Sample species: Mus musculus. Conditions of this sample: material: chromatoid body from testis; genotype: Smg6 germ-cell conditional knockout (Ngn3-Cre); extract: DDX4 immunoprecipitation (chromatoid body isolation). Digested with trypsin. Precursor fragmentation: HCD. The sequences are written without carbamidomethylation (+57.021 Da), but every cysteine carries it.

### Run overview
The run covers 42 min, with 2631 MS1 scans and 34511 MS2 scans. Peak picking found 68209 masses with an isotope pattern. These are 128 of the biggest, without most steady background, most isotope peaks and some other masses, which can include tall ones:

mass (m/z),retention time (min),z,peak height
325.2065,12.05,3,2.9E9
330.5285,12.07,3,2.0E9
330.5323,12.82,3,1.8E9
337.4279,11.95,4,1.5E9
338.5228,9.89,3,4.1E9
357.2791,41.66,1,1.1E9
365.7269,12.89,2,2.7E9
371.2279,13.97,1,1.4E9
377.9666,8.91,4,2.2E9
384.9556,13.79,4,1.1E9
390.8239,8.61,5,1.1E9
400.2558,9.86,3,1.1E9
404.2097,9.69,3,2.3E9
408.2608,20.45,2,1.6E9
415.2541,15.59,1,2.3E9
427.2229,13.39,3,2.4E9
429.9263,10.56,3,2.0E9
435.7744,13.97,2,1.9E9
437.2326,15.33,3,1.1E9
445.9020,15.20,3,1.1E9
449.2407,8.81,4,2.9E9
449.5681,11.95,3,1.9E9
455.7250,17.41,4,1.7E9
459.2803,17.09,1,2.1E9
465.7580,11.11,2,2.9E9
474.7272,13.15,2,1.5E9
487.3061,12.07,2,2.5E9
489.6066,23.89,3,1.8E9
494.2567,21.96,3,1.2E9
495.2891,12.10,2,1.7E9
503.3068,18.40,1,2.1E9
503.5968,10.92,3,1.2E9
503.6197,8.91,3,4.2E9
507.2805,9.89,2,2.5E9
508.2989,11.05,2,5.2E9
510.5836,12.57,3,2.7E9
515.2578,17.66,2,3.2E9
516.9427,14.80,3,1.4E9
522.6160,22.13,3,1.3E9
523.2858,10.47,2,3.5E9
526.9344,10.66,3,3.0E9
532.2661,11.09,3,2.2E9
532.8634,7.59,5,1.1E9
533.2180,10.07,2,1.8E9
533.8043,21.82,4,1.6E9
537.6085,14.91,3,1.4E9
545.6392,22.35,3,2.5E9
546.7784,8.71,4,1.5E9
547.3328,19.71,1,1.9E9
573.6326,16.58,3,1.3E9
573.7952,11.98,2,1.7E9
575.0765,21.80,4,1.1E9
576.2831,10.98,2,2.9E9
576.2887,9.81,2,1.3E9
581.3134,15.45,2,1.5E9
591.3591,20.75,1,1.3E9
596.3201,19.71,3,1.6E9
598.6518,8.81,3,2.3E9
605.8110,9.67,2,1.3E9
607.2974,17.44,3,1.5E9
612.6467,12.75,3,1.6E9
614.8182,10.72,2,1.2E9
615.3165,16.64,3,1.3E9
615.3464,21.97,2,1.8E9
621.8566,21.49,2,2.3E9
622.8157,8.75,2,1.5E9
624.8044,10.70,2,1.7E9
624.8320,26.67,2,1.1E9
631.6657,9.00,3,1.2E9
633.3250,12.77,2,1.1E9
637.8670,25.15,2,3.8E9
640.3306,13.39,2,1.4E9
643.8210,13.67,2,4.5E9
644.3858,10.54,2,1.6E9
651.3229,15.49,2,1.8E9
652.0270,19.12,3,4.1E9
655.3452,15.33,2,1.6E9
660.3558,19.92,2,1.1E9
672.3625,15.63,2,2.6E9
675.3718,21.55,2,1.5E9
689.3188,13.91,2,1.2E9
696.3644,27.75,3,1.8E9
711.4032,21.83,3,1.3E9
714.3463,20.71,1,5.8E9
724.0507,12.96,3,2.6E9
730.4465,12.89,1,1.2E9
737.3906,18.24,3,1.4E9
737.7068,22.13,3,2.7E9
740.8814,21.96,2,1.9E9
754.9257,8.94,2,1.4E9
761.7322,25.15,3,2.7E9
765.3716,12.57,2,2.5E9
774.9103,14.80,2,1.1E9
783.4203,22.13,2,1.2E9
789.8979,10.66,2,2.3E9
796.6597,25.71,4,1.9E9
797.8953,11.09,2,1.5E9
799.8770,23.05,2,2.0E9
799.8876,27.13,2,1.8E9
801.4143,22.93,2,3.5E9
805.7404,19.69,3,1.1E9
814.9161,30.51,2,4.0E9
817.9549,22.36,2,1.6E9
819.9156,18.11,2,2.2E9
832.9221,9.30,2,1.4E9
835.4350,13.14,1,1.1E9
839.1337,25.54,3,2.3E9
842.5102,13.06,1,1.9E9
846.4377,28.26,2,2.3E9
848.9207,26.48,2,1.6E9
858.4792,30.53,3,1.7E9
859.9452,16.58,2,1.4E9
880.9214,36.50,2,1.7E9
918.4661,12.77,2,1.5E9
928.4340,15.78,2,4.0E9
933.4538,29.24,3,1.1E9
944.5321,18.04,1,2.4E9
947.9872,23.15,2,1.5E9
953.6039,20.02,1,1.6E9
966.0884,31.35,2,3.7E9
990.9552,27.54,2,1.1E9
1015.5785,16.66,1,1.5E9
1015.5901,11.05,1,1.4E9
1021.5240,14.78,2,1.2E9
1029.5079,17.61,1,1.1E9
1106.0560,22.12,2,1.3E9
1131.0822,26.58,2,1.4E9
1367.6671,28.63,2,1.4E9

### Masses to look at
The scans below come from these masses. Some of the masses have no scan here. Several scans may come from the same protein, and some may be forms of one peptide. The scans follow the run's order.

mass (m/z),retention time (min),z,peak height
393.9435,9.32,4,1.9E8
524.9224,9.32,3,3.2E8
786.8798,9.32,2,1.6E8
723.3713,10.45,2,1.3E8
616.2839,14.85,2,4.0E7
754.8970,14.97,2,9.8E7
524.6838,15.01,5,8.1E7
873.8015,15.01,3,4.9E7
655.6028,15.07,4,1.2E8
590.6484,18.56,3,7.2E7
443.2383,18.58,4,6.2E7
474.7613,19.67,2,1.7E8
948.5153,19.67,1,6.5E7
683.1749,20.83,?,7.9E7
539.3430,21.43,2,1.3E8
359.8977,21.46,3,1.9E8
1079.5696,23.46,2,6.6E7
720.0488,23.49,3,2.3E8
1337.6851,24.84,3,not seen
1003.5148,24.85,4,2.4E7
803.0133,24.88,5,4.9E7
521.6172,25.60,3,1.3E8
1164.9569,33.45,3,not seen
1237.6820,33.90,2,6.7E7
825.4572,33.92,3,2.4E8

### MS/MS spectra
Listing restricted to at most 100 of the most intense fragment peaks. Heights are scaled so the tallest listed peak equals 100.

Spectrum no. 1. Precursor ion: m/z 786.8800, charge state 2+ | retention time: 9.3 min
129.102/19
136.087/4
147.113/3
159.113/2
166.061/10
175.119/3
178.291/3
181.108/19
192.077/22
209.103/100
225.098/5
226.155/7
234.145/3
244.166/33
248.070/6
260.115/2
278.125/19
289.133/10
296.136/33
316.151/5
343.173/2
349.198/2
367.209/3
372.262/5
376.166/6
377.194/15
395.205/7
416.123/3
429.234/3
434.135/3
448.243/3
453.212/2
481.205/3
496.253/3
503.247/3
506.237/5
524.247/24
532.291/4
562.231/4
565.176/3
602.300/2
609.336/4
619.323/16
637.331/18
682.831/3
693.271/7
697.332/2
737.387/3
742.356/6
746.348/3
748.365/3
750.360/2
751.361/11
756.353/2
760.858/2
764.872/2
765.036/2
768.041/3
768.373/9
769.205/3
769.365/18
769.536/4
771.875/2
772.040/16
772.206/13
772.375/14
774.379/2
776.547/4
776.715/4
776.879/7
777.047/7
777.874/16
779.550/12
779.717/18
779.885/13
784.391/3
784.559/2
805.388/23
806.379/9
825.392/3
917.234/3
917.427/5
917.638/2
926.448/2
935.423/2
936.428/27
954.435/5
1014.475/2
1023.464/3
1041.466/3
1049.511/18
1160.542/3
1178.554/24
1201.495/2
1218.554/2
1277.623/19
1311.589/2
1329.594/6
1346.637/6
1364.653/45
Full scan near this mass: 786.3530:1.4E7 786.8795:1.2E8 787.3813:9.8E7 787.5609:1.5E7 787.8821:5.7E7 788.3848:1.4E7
Assignment: AHSVEIMGESCKPK, secure
Protein: a variant or close relative of Tudor domain-containing protein 6 (Tdrd6, P61407)
Peak assignments: y1-H2O = 129.10; y1 = 147.11; a2 = 181.11; b2 = 209.10; int HS = 225.10; y2-H2O = 226.16; y2 = 244.17; int SC = 248.07; b3-H2O = 278.13; int CK = 289.13; b3 = 296.14; int SVE = 316.15; a4 = 367.21; y3 = 372.26; int SCK = 376.17; b4-H2O = 377.19; b4 = 395.21; int SVEI = 429.23; int GESC = 434.14; int HSVE = 453.21; a5 = 496.25; b5-H2O = 506.24; b5 = 524.25; y4 = 532.29; y5-NH3 = 602.30; a6 = 609.34; y5 = 619.32; b6 = 637.33; y12²⁺ = 682.83; y13-H2O²⁺ = 742.36; y6 = 748.37; b7-H2O = 750.36; y13²⁺ = 751.36; b7 = 768.37; prec-H2O²⁺ = 777.87; y7 = 805.39; b8 = 825.39; y8 = 936.43; b9 = 954.44; b10-H2O = 1023.46; b10 = 1041.47; y9 = 1049.51; y10-H2O = 1160.54; y10 = 1178.55; b11 = 1201.50; y11 = 1277.62; b12-H2O = 1311.59; b12 = 1329.59; y12-H2O = 1346.64; y12 = 1364.65

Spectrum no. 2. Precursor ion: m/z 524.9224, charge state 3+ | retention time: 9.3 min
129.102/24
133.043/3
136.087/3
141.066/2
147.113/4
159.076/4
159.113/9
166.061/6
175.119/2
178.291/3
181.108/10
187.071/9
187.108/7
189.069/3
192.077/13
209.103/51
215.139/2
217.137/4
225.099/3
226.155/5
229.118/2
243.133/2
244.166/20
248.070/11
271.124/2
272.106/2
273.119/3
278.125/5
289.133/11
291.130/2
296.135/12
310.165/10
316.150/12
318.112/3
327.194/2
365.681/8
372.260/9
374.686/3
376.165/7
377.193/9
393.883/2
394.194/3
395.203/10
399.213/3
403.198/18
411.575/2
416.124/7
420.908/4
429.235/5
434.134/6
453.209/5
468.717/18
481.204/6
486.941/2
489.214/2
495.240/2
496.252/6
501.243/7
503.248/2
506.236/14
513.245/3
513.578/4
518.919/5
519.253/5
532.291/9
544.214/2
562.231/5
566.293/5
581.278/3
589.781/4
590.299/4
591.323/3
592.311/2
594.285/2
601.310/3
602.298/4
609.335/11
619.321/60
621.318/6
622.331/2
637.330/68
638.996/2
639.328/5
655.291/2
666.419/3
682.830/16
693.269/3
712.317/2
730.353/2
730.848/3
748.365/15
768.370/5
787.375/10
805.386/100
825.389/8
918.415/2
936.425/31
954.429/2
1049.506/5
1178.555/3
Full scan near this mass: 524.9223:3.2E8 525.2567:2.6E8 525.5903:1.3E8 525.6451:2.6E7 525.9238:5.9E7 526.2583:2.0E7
The same neutral mass as scan 1, at another charge and at about the same time. The peaks in common include that scan's y4, y5, y6, y7, y8, y9, y10 and y12²⁺.
Assignment: AHSVEIMGESCKPK, secure
Protein: a variant or close relative of Tudor domain-containing protein 6 (Tdrd6, P61407)
Peak assignments: y1-H2O = 129.10; imm C(cam) = 133.04; y1 = 147.11; int GE-CO = 159.08; int SV-CO = 159.11; a2 = 181.11; int GE = 187.07; int SV = 187.11; int MG = 189.07; b2 = 209.10; int EI-CO = 215.14; int HS = 225.10; y2-H2O = 226.16; int VE = 229.12; int EI = 243.13; y2 = 244.17; int SC = 248.07; b3-H2O = 278.13; int CK = 289.13; b3 = 296.14; y5²⁺ = 310.17; int SVE = 316.15; int MGE = 318.11; y6-H2O²⁺ = 365.68; y3 = 372.26; y6²⁺ = 374.69; int SCK = 376.17; b4-H2O = 377.19; y7-H2O²⁺ = 394.19; b4 = 395.20; y7²⁺ = 403.20; int SVEI = 429.24; int GESC = 434.13; int HSVE = 453.21; y8²⁺ = 468.72; y13³⁺ = 501.24; b5-H2O = 506.24; prec-H2O³⁺ = 518.92; prec-H2O³⁺ M+1 = 519.25; y4 = 532.29; y10²⁺ = 589.78; y5-H2O = 601.31; y5-NH3 = 602.30; a6 = 609.34; y5 = 619.32; b6 = 637.33; y12²⁺ = 682.83; y6-H2O = 730.35; y6 = 748.37; b7 = 768.37; y7-H2O = 787.38; y7 = 805.39; b8 = 825.39; y8-H2O = 918.42; y8 = 936.43; b9 = 954.43; y9 = 1049.51; y10 = 1178.56

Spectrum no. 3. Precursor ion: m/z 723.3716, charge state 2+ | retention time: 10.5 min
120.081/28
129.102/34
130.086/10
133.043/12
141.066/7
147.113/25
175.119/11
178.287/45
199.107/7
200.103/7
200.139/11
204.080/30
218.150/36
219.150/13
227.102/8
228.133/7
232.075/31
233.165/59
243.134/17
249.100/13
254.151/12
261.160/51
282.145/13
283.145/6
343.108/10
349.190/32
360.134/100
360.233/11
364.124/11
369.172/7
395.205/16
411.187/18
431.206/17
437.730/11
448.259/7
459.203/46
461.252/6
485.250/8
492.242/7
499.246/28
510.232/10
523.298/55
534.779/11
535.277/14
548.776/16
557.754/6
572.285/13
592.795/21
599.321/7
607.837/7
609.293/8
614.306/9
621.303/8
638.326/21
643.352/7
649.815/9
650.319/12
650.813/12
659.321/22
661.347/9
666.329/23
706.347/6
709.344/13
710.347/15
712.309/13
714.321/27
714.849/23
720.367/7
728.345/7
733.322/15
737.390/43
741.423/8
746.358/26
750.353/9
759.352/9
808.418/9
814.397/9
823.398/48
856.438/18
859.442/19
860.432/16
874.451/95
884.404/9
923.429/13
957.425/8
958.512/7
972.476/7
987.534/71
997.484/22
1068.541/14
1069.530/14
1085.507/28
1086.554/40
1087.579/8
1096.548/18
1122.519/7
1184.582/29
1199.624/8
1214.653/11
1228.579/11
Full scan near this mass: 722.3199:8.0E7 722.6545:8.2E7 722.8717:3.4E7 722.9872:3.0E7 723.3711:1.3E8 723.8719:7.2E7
Assignment: CAQVLHVDYGRK, secure
Protein: Tudor domain-containing protein 6 (Tdrd6, P61407)
Peak assignments: y1-H2O = 129.10; y1-NH3 = 130.09; a1 = 133.04; y1 = 147.11; a2 = 204.08; b2 = 232.08; b3-NH3 = 343.11; b3 = 360.13; y3 = 360.23; a4 = 431.21; y7²⁺ = 437.73; b4 = 459.20; y4 = 523.30; b5 = 572.29; y10-NH3²⁺ = 599.32; y10²⁺ = 607.84; y5-NH3 = 621.30; y5 = 638.33; y11²⁺ = 643.35; b11²⁺ = 650.32; b6 = 709.34; prec-NH3²⁺ = 714.85; y6-NH3 = 720.37; y6 = 737.39; b7 = 808.42; y7-H2O = 856.44; y7 = 874.45; b8 = 923.43; y8 = 987.53; y10 = 1214.65

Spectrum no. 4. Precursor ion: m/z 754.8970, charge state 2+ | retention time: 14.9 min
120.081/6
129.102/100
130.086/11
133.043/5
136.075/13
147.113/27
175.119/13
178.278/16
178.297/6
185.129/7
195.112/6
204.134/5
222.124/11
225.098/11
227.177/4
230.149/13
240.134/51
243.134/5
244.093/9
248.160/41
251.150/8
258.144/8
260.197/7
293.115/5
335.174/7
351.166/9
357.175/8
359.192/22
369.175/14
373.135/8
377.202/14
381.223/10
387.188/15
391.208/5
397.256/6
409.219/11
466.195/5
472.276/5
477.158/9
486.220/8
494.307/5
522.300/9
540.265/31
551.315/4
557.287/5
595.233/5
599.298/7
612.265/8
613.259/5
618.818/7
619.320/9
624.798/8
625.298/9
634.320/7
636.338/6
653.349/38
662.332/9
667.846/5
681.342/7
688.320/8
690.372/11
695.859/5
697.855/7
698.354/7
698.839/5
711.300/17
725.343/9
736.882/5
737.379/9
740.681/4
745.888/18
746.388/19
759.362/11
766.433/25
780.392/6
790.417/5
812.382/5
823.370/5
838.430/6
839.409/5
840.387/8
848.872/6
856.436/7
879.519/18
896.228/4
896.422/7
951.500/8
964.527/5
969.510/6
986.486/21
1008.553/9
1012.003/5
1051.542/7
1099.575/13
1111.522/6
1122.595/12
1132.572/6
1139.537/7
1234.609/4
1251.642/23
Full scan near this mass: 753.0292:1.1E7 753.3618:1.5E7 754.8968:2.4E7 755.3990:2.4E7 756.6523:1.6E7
Assignment: EKENEIILYETK, secure
Protein: a variant or close relative of Tudor domain-containing protein 6 (Tdrd6, P61407)
Peak assignments: y1-H2O = 129.10; y1-NH3 = 130.09; imm Y = 136.08; y1 = 147.11; a2 = 230.15; b2-H2O = 240.13; int EI = 243.13; int EN = 244.09; y2 = 248.16; b2 = 258.14; int YE = 293.12; int NEI = 357.18; a3 = 359.19; b3-H2O = 369.18; int ENE = 373.14; y3 = 377.20; b3 = 387.19; int ENEI = 486.22; y4 = 540.27; b5-H2O = 612.27; y5 = 653.35; y11²⁺ = 690.37; b6-H2O = 725.34; prec-H2O²⁺ = 745.89; prec-NH3²⁺ = 746.39; y6 = 766.43; b7-H2O = 838.43; b7-NH3 = 839.41; b7 = 856.44; y7 = 879.52; y8 = 1008.55; y9 = 1122.60; y10-NH3 = 1234.61; y10 = 1251.64

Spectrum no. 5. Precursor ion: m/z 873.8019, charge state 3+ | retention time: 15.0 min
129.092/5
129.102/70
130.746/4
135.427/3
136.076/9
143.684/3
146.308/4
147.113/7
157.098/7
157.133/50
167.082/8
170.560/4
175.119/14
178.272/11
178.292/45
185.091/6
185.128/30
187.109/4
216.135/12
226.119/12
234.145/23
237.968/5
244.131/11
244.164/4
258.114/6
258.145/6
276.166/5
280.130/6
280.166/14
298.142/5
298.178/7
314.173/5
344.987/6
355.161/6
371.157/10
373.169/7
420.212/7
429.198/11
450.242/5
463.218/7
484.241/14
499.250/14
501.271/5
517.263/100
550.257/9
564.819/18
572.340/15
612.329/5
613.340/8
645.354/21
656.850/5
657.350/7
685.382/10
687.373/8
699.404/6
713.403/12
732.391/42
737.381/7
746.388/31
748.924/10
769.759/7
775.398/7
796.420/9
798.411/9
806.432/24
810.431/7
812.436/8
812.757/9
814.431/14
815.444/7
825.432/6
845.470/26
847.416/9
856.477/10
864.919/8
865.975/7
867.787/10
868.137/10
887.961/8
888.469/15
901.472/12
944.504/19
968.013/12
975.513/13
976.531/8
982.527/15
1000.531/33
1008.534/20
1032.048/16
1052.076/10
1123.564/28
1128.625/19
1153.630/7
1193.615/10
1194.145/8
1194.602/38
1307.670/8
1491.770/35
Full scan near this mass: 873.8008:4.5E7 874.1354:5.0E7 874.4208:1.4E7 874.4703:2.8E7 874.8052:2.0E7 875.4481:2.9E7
Assignment: ALEDKKESVKPSLADYLSKPGESK, secure
Protein: a variant or close relative of Tudor domain-containing protein 6 (Tdrd6, P61407)
Peak assignments: y1-H2O = 129.10; imm Y = 136.08; y1 = 147.11; int PS-CO = 157.10; a2 = 157.13; int PS-H2O = 167.08; int PS = 185.09; b2 = 185.13; int SV = 187.11; y2-H2O = 216.14; y2 = 234.15; int DK = 244.13; int KE = 258.15; int PSL-H2O = 280.17; int PSL = 298.18; b3 = 314.17; int EDK-H2O = 355.16; int PGES = 371.16; int EDK = 373.17; y4 = 420.21; b4 = 429.20; int LADY = 463.22; int PSLAD = 484.24; y5-H2O = 499.25; y5 = 517.26; b10²⁺ = 564.82; b11²⁺ = 613.34; y6 = 645.35; b12²⁺ = 656.85; b12²⁺ M+1 = 657.35; b6 = 685.38; b13²⁺ = 713.40; y7 = 732.39; y14-H2O²⁺ = 737.38; y14²⁺ = 746.39; b14²⁺ = 748.92; b7-H2O = 796.42; b15²⁺ = 806.43; y15²⁺ = 810.43; b7 = 814.43; y8 = 845.47; prec-H2O³⁺ = 867.79; prec-NH3³⁺ = 868.14; b16²⁺ = 887.96; b16²⁺ M+1 = 888.47; b8 = 901.47; b17²⁺ = 944.50; y18²⁺ = 968.01; b9-H2O = 982.53; b9 = 1000.53; y9 = 1008.53; y19²⁺ = 1032.05; b19²⁺ = 1052.08; y10 = 1123.56; b10 = 1128.63; y21²⁺ = 1153.63; b22²⁺ = 1193.62; y11 = 1194.60; y12 = 1307.67; y14 = 1491.77

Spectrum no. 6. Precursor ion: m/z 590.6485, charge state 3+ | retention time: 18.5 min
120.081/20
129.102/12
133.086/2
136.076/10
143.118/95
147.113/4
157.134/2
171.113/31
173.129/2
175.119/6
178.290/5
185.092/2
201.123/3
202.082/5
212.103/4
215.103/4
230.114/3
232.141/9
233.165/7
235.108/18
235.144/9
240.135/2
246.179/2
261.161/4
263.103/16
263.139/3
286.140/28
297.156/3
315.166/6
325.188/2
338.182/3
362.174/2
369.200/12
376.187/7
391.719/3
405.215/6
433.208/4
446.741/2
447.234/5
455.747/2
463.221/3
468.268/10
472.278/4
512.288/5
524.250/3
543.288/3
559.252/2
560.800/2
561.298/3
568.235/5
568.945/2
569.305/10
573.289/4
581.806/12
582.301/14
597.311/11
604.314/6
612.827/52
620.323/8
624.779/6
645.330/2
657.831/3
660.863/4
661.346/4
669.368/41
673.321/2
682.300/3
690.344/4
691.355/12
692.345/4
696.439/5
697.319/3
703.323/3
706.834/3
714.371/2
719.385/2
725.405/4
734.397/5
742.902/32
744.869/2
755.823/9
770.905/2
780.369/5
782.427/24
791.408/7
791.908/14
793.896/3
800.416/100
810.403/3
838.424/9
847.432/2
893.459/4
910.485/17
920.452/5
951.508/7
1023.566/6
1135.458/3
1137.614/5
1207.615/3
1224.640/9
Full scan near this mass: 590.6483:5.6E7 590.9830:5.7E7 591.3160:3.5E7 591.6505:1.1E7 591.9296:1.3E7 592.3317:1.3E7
Assignment: AVDFLSNLQGKEVHGR, secure
Protein: Tudor domain-containing protein 6 (Tdrd6, P61407)
Peak assignments: imm F = 120.08; a2 = 143.12; b2 = 171.11; int LS-CO = 173.13; y1 = 175.12; int LS = 201.12; int SN = 202.08; int VD = 215.10; y2 = 232.14; int FL-CO = 233.17; int DF-CO = 235.11; int FL = 261.16; int DF = 263.10; b3 = 286.14; int LSN-H2O = 297.16; int LSN = 315.17; int VDF = 362.17; y3 = 369.20; int DFL = 376.19; y7²⁺ = 391.72; a4 = 405.22; b4 = 433.21; y8-H2O²⁺ = 446.74; y8-NH3²⁺ = 447.23; y8²⁺ = 455.75; int DFLS = 463.22; y4 = 468.27; y9²⁺ = 512.29; y10-NH3²⁺ = 560.80; y10-NH3²⁺ M+1 = 561.30; y10²⁺ = 569.31; y5 = 597.31; y11-NH3²⁺ = 604.31; y11²⁺ = 612.83; y12²⁺ = 669.37; y6 = 725.41; y13²⁺ = 742.90; y7 = 782.43; y14-H2O²⁺ = 791.41; y14-NH3²⁺ = 791.91; y14²⁺ = 800.42; y8-NH3 = 893.46; y8 = 910.49; y9 = 1023.57; y10 = 1137.61; y11-NH3 = 1207.62; y11 = 1224.64

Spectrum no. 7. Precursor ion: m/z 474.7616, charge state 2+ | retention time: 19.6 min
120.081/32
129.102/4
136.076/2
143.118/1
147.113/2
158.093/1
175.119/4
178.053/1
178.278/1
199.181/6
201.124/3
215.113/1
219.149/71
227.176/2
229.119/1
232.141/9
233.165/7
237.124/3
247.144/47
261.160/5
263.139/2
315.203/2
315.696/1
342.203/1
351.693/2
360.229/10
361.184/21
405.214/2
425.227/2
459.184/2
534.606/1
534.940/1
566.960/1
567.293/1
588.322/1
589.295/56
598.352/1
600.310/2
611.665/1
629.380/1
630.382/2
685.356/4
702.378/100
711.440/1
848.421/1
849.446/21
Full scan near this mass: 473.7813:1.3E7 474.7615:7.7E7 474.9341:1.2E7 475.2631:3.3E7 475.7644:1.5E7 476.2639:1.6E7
Assignment: VFLLDEGR, secure
Protein: Tudor domain-containing protein 6 (Tdrd6, P61407)
Peak assignments: imm F = 120.08; y1-NH3 = 158.09; y1 = 175.12; int LL-CO = 199.18; int LD-CO = 201.12; y2-NH3 = 215.11; a2 = 219.15; int LL = 227.18; int LD = 229.12; y2 = 232.14; int FL-CO = 233.17; b2 = 247.14; int FL = 261.16; int LLD = 342.20; y6²⁺ = 351.69; b3 = 360.23; y3 = 361.18; y7²⁺ = 425.23; y4-NH3 = 459.18; y5 = 589.30; y6-NH3 = 685.36; y6 = 702.38; y7 = 849.45

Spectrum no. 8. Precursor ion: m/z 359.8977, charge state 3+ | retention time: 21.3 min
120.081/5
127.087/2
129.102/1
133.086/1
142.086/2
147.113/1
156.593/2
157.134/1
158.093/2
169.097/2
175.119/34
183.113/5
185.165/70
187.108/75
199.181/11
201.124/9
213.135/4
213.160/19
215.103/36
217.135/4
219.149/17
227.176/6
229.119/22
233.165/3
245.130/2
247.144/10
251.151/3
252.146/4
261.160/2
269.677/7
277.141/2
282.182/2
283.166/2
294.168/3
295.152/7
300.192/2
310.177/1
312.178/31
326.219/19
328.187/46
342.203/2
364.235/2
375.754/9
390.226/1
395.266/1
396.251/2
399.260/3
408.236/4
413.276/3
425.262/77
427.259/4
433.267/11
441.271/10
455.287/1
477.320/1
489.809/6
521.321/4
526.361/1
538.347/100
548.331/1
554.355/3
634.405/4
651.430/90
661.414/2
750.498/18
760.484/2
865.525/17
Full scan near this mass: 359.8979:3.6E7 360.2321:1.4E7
Assignment: VLDVLLLHR, secure
Protein: Tudor domain-containing protein 6 (Tdrd6, P61407)
Peak assignments: y2²⁺ = 156.59; y1-NH3 = 158.09; y1 = 175.12; a2 = 185.17; int DV-CO = 187.11; int LL-CO = 199.18; int LD-CO = 201.12; y3²⁺ = 213.14; b2 = 213.16; int DV = 215.10; int LL = 227.18; int LD = 229.12; int LH = 251.15; y4-NH3²⁺ = 261.16; y4²⁺ = 269.68; y2-H2O = 294.17; y2-NH3 = 295.15; a3 = 300.19; b3-H2O = 310.18; y2 = 312.18; y5²⁺ = 326.22; b3 = 328.19; int LLH = 364.24; y6²⁺ = 375.75; a4 = 399.26; y3-NH3 = 408.24; y3 = 425.26; b4 = 427.26; y7²⁺ = 433.27; int LDVL = 441.27; int LLLH = 477.32; y8²⁺ = 489.81; y4-NH3 = 521.32; y4 = 538.35; y5-NH3 = 634.41; y5 = 651.43; y6 = 750.50; y7 = 865.53

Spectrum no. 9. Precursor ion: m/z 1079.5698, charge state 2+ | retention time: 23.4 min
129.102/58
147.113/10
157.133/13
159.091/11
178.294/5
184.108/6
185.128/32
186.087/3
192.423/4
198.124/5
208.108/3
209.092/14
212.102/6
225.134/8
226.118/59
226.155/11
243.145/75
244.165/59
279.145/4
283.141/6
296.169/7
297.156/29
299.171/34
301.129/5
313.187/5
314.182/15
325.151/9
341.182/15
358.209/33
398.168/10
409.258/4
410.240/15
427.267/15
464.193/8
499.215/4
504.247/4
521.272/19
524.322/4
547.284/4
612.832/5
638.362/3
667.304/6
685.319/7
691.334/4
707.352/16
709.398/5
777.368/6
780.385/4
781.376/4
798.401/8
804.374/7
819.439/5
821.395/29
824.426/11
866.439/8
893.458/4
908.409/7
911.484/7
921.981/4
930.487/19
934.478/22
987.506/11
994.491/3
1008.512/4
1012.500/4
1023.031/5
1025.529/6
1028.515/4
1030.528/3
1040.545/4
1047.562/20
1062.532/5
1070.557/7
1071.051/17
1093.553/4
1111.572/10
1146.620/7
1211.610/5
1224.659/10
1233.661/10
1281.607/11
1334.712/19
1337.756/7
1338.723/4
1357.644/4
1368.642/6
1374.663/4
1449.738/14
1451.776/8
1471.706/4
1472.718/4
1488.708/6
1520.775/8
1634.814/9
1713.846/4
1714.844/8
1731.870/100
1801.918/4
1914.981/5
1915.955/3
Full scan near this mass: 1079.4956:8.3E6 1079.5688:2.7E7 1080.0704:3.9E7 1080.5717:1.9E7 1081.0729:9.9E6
Assignment: IANKPNADTSVLLNWYNPK, secure
Protein: a variant or close relative of Tudor domain-containing protein 6 (Tdrd6, P61407)
Peak assignments: y1-H2O = 129.10; y1 = 147.11; a2 = 157.13; imm W = 159.09; int PN-CO = 184.11; b2 = 185.13; int AN = 186.09; int PN = 212.10; y2-H2O = 226.16; int NK = 243.15; y2 = 244.17; int PNA = 283.14; b3 = 299.17; int NW = 301.13; int ANK = 314.18; y3-NH3 = 341.18; y3 = 358.21; int PNAD = 398.17; b4-H2O = 409.26; b4-NH3 = 410.24; b4 = 427.27; int NWY = 464.19; int PNADT = 499.22; y4-NH3 = 504.25; y4 = 521.27; b5 = 524.32; b11-H2O²⁺ = 547.28; b12²⁺ = 612.83; b6 = 638.36; y5 = 707.35; b7 = 709.40; y6-NH3 = 804.37; b15²⁺ = 819.44; y6 = 821.40; b8 = 824.43; y15²⁺ = 866.44; y16-NH3²⁺ = 921.98; y16²⁺ = 930.49; y7 = 934.48; y17²⁺ = 987.51; b10-H2O = 994.49; b10 = 1012.50; y18²⁺ = 1023.03; y8-NH3 = 1030.53; y8 = 1047.56; prec-H2O²⁺ = 1070.56; prec-NH3²⁺ = 1071.05; b11 = 1111.57; y9 = 1146.62; b12 = 1224.66; y10 = 1233.66; y11 = 1334.71; y12 = 1449.74; b14 = 1451.78; y13 = 1520.78; y14 = 1634.81; y15-H2O = 1713.85; y15-NH3 = 1714.84; y15 = 1731.87; b17 = 1914.98

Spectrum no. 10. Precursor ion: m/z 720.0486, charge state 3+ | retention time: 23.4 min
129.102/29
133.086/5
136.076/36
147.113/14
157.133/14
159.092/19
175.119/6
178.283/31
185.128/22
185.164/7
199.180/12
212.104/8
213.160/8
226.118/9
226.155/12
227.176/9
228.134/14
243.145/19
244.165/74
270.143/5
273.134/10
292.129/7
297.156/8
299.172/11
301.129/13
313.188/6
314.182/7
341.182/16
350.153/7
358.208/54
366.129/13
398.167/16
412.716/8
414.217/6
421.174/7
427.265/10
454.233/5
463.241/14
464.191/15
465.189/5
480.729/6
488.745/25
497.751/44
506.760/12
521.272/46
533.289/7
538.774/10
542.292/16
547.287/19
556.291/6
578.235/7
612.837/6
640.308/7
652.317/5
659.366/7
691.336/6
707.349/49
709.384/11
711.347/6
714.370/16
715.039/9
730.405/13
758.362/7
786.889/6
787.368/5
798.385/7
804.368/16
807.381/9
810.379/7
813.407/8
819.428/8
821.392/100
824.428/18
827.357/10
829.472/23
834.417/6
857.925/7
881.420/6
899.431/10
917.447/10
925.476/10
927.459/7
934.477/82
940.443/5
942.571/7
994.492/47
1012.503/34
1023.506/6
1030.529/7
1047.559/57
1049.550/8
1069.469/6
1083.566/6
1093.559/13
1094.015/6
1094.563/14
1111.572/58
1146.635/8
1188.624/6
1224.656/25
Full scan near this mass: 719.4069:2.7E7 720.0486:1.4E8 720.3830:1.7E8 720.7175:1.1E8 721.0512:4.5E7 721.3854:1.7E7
The same neutral mass as scan 9, at another charge and at about the same time. The peaks in common include that scan's y2, y3, y4, y5, y6, y7, y8 and y9.
Assignment: IANKPNADTSVLLNWYNPK, secure
Protein: a variant or close relative of Tudor domain-containing protein 6 (Tdrd6, P61407)
Peak assignments: y1-H2O = 129.10; imm Y = 136.08; y1 = 147.11; a2 = 157.13; imm W = 159.09; b2 = 185.13; int VL-CO = 185.16; int LL-CO = 199.18; int PN = 212.10; int VL = 213.16; y2-H2O = 226.16; int LL = 227.18; int LN = 228.13; int NK = 243.15; y2 = 244.17; int NW-CO = 273.13; b3 = 299.17; int NW = 301.13; int ANK = 314.18; y3-NH3 = 341.18; y3 = 358.21; int PNAD = 398.17; b8²⁺ = 412.72; b4 = 427.27; b9-H2O²⁺ = 454.23; b9²⁺ = 463.24; int NWY = 464.19; b10-H2O²⁺ = 497.75; b10²⁺ = 506.76; y4 = 521.27; b11-H2O²⁺ = 547.29; b11²⁺ = 556.29; int NWYN = 578.24; b12²⁺ = 612.84; y5 = 707.35; prec-NH3³⁺ = 714.37; y6-NH3 = 804.37; b15²⁺ = 819.43; y6 = 821.39; b8 = 824.43; y15-NH3²⁺ = 857.93; y7-NH3 = 917.45; b9 = 925.48; y7 = 934.48; b10-H2O = 994.49; b10 = 1012.50; y8-NH3 = 1030.53; y8 = 1047.56; b11-H2O = 1093.56; b11-H2O M+1 = 1094.56; b11 = 1111.57; y9 = 1146.64; b12 = 1224.66

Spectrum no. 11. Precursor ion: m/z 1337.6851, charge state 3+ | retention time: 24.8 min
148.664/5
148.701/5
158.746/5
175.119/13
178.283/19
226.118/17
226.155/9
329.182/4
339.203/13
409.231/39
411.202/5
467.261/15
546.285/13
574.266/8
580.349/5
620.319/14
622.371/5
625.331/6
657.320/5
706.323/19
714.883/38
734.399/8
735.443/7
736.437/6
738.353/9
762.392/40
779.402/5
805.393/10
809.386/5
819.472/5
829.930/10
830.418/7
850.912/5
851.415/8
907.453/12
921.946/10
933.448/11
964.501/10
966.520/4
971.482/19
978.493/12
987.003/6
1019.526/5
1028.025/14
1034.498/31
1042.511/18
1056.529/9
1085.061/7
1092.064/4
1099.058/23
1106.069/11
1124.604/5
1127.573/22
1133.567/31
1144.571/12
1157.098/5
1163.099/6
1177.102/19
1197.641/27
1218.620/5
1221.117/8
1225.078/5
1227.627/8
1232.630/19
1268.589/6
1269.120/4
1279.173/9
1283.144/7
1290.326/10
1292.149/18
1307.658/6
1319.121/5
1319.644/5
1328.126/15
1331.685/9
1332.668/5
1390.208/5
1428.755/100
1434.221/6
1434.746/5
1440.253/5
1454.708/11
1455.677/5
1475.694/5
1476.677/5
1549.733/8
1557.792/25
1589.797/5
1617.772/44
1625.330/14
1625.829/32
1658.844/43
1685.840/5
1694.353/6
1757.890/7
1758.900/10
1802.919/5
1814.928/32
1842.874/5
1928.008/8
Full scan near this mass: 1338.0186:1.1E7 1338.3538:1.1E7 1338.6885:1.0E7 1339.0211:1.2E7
Assignment: AAPKQEHPGLDYFYPQLQLGVTEPVVVTQVCHPHR, secure
Protein: Tudor domain-containing protein 6 (Tdrd6, P61407)
Peak assignments: y1 = 175.12; int PQ = 226.12; int PK = 226.16; int VTQ = 329.18; int PQL = 339.20; y3 = 409.23; int PQLQ = 467.26; y4 = 546.29; int PQLQL = 580.35; int PKQEH = 620.32; b6 = 625.33; y5 = 706.32; y12²⁺ = 714.88; a7 = 734.40; b7 = 762.39; y13²⁺ = 779.40; y6 = 805.39; b14²⁺ = 809.39; y14²⁺ = 829.93; b16²⁺ = 921.95; y7 = 933.45; y17²⁺ = 964.50; b17²⁺ = 978.49; y18-H2O²⁺ = 1019.53; y8 = 1034.50; b18²⁺ = 1042.51; b19²⁺ = 1099.06; b20²⁺ = 1127.57; y9 = 1133.57; b11 = 1144.57; b21²⁺ = 1177.10; y21²⁺ = 1197.64; b22-H2O²⁺ = 1218.62; b22²⁺ = 1227.63; y10 = 1232.63; y22²⁺ = 1279.17; b23-H2O²⁺ = 1283.14; y33³⁺ = 1290.33; b23²⁺ = 1292.15; b12 = 1307.66; y11 = 1331.69; b25²⁺ = 1390.21; y12 = 1428.76; y24²⁺ = 1434.22; b13 = 1454.71; y13 = 1557.79; b14 = 1617.77; y28²⁺ = 1625.33; y28²⁺ M+1 = 1625.83; y14 = 1658.84; y15 = 1757.89; y15 M+1 = 1758.90; y16 = 1814.93; b16 = 1842.87; y17 = 1928.01

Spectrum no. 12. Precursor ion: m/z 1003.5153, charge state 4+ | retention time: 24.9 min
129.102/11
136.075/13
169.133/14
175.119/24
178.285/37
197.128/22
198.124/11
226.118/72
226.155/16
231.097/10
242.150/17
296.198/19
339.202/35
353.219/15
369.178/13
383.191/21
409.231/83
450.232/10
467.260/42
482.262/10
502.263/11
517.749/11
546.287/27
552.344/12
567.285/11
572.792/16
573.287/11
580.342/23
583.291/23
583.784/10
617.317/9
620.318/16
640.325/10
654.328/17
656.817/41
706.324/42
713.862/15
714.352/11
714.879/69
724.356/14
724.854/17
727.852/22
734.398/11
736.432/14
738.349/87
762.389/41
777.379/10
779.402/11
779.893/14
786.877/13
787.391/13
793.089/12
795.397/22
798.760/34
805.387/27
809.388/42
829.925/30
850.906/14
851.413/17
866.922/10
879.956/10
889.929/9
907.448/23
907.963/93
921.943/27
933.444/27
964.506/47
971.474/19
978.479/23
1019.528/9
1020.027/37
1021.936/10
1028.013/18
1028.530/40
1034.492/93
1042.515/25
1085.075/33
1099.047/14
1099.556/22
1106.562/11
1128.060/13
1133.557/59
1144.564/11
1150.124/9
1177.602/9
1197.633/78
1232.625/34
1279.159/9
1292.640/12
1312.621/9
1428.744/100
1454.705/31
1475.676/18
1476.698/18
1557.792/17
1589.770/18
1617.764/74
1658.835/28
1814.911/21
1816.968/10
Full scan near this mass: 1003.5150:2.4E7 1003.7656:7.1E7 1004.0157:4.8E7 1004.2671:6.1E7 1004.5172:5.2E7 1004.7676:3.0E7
The same neutral mass as scan 11, at another charge and at about the same time. The peaks in common include that scan's y13, y13²⁺, y14, y14²⁺, y16, y17²⁺, y21²⁺ and y22²⁺.
Assignment: AAPKQEHPGLDYFYPQLQLGVTEPVVVTQVCHPHR, secure
Protein: Tudor domain-containing protein 6 (Tdrd6, P61407)
Peak assignments: imm Y = 136.08; int PV-CO = 169.13; y1 = 175.12; int PV = 197.13; int PQ-CO = 198.12; int PQ = 226.12; int PK = 226.16; int TE = 231.10; int QL = 242.15; int PVV = 296.20; int PQL = 339.20; int PGLD = 383.19; y3 = 409.23; int PQLQ = 467.26; int YPQL = 502.26; y8²⁺ = 517.75; y4 = 546.29; y9²⁺ = 567.29; b11²⁺ = 572.79; int PQLQL = 580.34; b12²⁺ = 654.33; y5 = 706.32; y12²⁺ = 714.88; b13²⁺ = 727.85; b7 = 762.39; y13²⁺ = 779.40; y21³⁺ = 798.76; y6 = 805.39; b14²⁺ = 809.39; y14²⁺ = 829.93; y16²⁺ = 907.96; b16²⁺ = 921.94; y7 = 933.44; y17²⁺ = 964.51; b17²⁺ = 978.48; y18-H2O²⁺ = 1019.53; y18-NH3²⁺ = 1020.03; y18²⁺ = 1028.53; y8 = 1034.49; b18²⁺ = 1042.52; y19²⁺ = 1085.08; b19²⁺ = 1099.05; b19²⁺ M+1 = 1099.56; y9 = 1133.56; b11 = 1144.56; y21²⁺ = 1197.63; y10 = 1232.63; y22²⁺ = 1279.16; y12 = 1428.74; b13 = 1454.71; y13 = 1557.79; a14 = 1589.77; b14 = 1617.76; y14 = 1658.84; y16 = 1814.91

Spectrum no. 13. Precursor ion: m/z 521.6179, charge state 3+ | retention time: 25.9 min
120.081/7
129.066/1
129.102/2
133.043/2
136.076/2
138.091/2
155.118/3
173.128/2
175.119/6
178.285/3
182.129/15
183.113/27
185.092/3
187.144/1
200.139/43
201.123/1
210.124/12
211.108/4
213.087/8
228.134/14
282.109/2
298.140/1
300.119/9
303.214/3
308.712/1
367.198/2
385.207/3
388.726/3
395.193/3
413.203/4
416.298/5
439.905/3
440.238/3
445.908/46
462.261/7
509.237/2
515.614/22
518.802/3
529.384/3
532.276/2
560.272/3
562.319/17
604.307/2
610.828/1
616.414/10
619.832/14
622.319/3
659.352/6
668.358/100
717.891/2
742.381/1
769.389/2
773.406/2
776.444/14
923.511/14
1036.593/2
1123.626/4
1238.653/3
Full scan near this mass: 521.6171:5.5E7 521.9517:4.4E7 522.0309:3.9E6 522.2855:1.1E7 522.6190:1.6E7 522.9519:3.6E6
Assignment: QVPDSLFCSLLKR, secure
Protein: Tudor domain-containing protein 6 (Tdrd6, P61407)
Peak assignments: imm F = 120.08; imm C(cam) = 133.04; int SL-CO = 173.13; y1 = 175.12; int SL-H2O = 183.11; int PD-CO = 185.09; a2 = 200.14; int SL = 201.12; b2-H2O = 210.12; b2-NH3 = 211.11; int PD = 213.09; b2 = 228.13; int PDS-H2O = 282.11; int PDS = 300.12; y2 = 303.21; y5²⁺ = 308.71; y6²⁺ = 388.73; int PDSL = 413.20; y3 = 416.30; y11³⁺ = 445.91; y7²⁺ = 462.26; b5-H2O = 509.24; prec-H2O³⁺ = 515.61; y8²⁺ = 518.80; y4 = 529.38; int PDSLF = 560.27; y9²⁺ = 562.32; y10-H2O²⁺ = 610.83; y5 = 616.41; y10²⁺ = 619.83; b6-H2O = 622.32; y11-H2O²⁺ = 659.35; y11²⁺ = 668.36; y12²⁺ = 717.89; b7-H2O = 769.39; y6 = 776.44; y7 = 923.51; y8 = 1036.59; y9 = 1123.63; y10 = 1238.65

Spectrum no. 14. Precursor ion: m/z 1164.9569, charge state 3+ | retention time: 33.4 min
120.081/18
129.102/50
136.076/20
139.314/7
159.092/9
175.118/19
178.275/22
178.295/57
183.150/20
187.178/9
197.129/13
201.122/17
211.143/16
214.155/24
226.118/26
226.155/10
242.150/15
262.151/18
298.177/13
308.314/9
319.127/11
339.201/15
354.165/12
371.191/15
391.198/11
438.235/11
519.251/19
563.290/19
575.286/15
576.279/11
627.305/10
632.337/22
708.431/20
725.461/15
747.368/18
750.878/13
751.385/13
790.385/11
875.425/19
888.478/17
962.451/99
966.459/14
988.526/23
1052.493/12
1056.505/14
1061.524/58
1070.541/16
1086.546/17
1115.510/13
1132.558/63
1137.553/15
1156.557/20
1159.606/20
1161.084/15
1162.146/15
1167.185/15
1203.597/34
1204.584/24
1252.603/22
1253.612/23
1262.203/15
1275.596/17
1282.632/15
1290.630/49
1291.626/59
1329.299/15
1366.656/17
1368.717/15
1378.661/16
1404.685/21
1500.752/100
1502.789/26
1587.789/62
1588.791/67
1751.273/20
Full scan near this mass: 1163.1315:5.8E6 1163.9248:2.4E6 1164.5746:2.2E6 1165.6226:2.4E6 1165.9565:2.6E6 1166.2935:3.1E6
Assignment: QLELKLPTPQLSLEDSISPLSAAVSQDIQESR, secure
Protein: a variant or close relative of Tudor domain-containing protein 6 (Tdrd6, P61407)
Peak assignments: y1 = 175.12; int LP-CO = 183.15; int LS = 201.12; int LP = 211.14; a2 = 214.16; int PQ = 226.12; b2 = 242.15; y2 = 262.15; b5-NH3²⁺ = 298.18; int PQL = 339.20; b3-NH3 = 354.17; b3 = 371.19; y3 = 391.20; y4 = 519.25; y5 = 632.34; b6-NH3 = 708.43; b6 = 725.46; y6 = 747.37; y14²⁺ = 750.88; y14²⁺ M+1 = 751.39; y7 = 875.43; b16-NH3²⁺ = 888.48; y8 = 962.45; b18-NH3²⁺ = 988.53; y9 = 1061.52; y10 = 1132.56; y11 = 1203.60; y12 = 1290.63; y12 M+1 = 1291.63; y14 = 1500.75; y15 = 1587.79; y15 M+1 = 1588.79

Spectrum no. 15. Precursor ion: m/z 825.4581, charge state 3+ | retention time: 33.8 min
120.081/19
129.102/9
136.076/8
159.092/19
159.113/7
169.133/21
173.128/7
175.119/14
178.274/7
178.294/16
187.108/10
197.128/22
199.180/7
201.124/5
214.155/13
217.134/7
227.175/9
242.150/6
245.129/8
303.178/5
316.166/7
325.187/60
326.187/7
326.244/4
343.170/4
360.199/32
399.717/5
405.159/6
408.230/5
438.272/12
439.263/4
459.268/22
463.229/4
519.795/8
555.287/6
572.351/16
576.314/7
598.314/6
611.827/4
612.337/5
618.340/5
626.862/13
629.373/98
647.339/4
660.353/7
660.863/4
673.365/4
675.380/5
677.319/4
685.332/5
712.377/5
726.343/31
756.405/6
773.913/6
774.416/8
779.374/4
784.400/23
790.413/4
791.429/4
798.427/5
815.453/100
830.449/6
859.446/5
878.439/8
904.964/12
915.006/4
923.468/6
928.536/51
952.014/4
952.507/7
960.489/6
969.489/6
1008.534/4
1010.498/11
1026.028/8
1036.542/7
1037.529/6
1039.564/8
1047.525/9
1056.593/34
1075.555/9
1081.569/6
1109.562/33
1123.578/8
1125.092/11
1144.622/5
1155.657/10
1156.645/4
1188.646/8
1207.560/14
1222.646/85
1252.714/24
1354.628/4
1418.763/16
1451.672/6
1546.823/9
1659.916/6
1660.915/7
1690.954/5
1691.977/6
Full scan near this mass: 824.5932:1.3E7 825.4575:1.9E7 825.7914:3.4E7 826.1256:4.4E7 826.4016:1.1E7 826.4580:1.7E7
Assignment: VSFVDVHPEVIPVQLWGLVGQR, secure
Protein: Tudor domain-containing protein 6 (Tdrd6, P61407)
Peak assignments: imm F = 120.08; imm W = 159.09; a2 = 159.11; int PV-CO = 169.13; y1 = 175.12; b2 = 187.11; int PV = 197.13; int QL-CO = 214.16; int QL = 242.15; y2 = 303.18; b3-H2O = 316.17; int PVQ = 325.19; y3-NH3 = 343.17; y3 = 360.20; y7-NH3²⁺ = 399.72; y7²⁺ = 408.23; int IPVQ = 438.27; y4 = 459.27; int VHPE = 463.23; b10²⁺ = 555.29; y5 = 572.35; b11²⁺ = 611.83; y11²⁺ = 626.86; y6 = 629.37; b6 = 647.34; b12²⁺ = 660.35; a7 = 756.41; b14²⁺ = 773.91; b14²⁺ M+1 = 774.42; b7 = 784.40; y7-NH3 = 798.43; y7 = 815.45; y8 = 928.54; b17²⁺ = 952.01; b9 = 1010.50; y9-NH3 = 1039.56; y9 = 1056.59; a10 = 1081.57; b10 = 1109.56; y20²⁺ = 1144.62; y10 = 1155.66; b11 = 1222.65; y11 = 1252.71; b13 = 1418.76; b14 = 1546.82; b15 = 1659.92; b15 M+1 = 1660.92; y15 = 1690.95

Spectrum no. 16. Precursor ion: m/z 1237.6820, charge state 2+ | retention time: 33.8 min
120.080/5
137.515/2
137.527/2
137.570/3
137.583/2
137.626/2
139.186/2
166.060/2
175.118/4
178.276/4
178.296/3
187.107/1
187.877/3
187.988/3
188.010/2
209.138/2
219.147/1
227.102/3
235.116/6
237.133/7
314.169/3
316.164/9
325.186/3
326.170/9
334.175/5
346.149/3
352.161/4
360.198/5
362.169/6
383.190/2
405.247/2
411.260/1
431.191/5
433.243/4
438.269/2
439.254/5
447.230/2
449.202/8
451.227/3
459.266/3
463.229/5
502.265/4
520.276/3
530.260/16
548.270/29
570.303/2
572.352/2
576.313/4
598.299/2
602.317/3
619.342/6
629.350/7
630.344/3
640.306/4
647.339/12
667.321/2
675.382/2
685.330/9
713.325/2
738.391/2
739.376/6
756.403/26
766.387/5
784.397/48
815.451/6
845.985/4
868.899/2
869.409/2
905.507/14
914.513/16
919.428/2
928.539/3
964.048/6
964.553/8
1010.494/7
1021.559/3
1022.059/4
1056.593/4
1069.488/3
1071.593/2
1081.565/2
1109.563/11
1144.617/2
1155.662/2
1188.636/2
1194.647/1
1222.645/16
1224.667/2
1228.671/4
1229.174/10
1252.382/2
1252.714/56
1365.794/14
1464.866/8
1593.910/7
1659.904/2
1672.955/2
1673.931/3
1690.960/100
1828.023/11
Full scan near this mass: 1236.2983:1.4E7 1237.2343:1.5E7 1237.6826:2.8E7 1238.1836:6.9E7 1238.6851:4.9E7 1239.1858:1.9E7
Same neutral mass as scan 15, at another charge and at about the same time. The peaks in common include that scan's y4, y5, y7, y8, y9, y10, y11 and y15.
Assignment: VSFVDVHPEVIPVQLWGLVGQR, secure
Protein: Tudor domain-containing protein 6 (Tdrd6, P61407)
Peak assignments: imm F = 120.08; y1 = 175.12; b2 = 187.11; int VH-CO = 209.14; int PE = 227.10; int VH = 237.13; int VDV = 314.17; b3-H2O = 316.16; int PVQ = 325.19; int PEV = 326.17; b3 = 334.18; int DVH = 352.16; y3 = 360.20; int FVD = 362.17; a4 = 405.25; b4 = 433.24; int IPVQ = 438.27; int PEVI = 439.25; int SFVD = 449.20; int VDVH = 451.23; y4 = 459.27; int VHPE = 463.23; a5 = 520.28; b5-H2O = 530.26; b5 = 548.27; y5 = 572.35; a6 = 619.34; b6 = 647.34; a7 = 756.40; b7-H2O = 766.39; b7 = 784.40; y7 = 815.45; y15²⁺ = 845.99; y16-H2O²⁺ = 905.51; y16²⁺ = 914.51; y8 = 928.54; y17²⁺ = 964.05; y17²⁺ M+1 = 964.55; b9 = 1010.49; y18²⁺ = 1021.56; y18²⁺ M+1 = 1022.06; y9 = 1056.59; a10 = 1081.57; b10 = 1109.56; y10 = 1155.66; a11 = 1194.65; b11 = 1222.65; prec-H2O²⁺ = 1228.67; prec-NH3²⁺ = 1229.17; y11 = 1252.71; y12 = 1365.79; y13 = 1464.87; y14 = 1593.91; b15 = 1659.90; y15-H2O = 1672.96; y15-NH3 = 1673.93; y15 = 1690.96; y16 = 1828.02

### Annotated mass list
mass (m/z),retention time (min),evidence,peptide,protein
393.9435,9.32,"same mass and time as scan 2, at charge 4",AHSVEIMGESCKPK,a variant or close relative of Tdrd6
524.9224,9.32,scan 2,AHSVEIMGESCKPK,a variant or close relative of Tdrd6
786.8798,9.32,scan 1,AHSVEIMGESCKPK,a variant or close relative of Tdrd6
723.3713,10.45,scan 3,CAQVLHVDYGRK,Tdrd6
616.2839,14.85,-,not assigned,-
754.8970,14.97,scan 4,EKENEIILYETK,a variant or close relative of Tdrd6
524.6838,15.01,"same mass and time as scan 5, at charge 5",ALEDKKESVKPSLADYLSKPGESK,a variant or close relative of Tdrd6
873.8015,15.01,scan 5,ALEDKKESVKPSLADYLSKPGESK,a variant or close relative of Tdrd6
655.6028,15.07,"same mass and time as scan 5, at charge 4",ALEDKKESVKPSLADYLSKPGESK,a variant or close relative of Tdrd6
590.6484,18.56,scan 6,AVDFLSNLQGKEVHGR,Tdrd6
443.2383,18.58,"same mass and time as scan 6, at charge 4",AVDFLSNLQGKEVHGR,Tdrd6
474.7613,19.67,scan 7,VFLLDEGR,Tdrd6
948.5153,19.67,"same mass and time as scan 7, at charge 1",VFLLDEGR,Tdrd6
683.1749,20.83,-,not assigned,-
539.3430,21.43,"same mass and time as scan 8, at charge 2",VLDVLLLHR,Tdrd6
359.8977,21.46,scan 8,VLDVLLLHR,Tdrd6
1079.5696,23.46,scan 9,IANKPNADTSVLLNWYNPK,a variant or close relative of Tdrd6
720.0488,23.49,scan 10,IANKPNADTSVLLNWYNPK,a variant or close relative of Tdrd6
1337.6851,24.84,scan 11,AAPKQEHPGLDYFYPQLQLGVTEPVVVTQVCHPHR,Tdrd6
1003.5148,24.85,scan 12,AAPKQEHPGLDYFYPQLQLGVTEPVVVTQVCHPHR,Tdrd6
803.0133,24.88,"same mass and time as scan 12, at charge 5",AAPKQEHPGLDYFYPQLQLGVTEPVVVTQVCHPHR,Tdrd6
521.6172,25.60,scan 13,QVPDSLFCSLLKR,Tdrd6
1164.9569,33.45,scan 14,QLELKLPTPQLSLEDSISPLSAAVSQDIQESR,a variant or close relative of Tdrd6
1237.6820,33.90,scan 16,VSFVDVHPEVIPVQLWGLVGQR,Tdrd6
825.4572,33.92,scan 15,VSFVDVHPEVIPVQLWGLVGQR,Tdrd6

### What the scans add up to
- Scans 1, 2, 3, 4, 5, 6, 7, 8, 9, 10, 11, 12, 13, 14, 15 and 16: 12 peptides of Tudor domain-containing protein 6 (Tdrd6, P61407) or of its close relatives.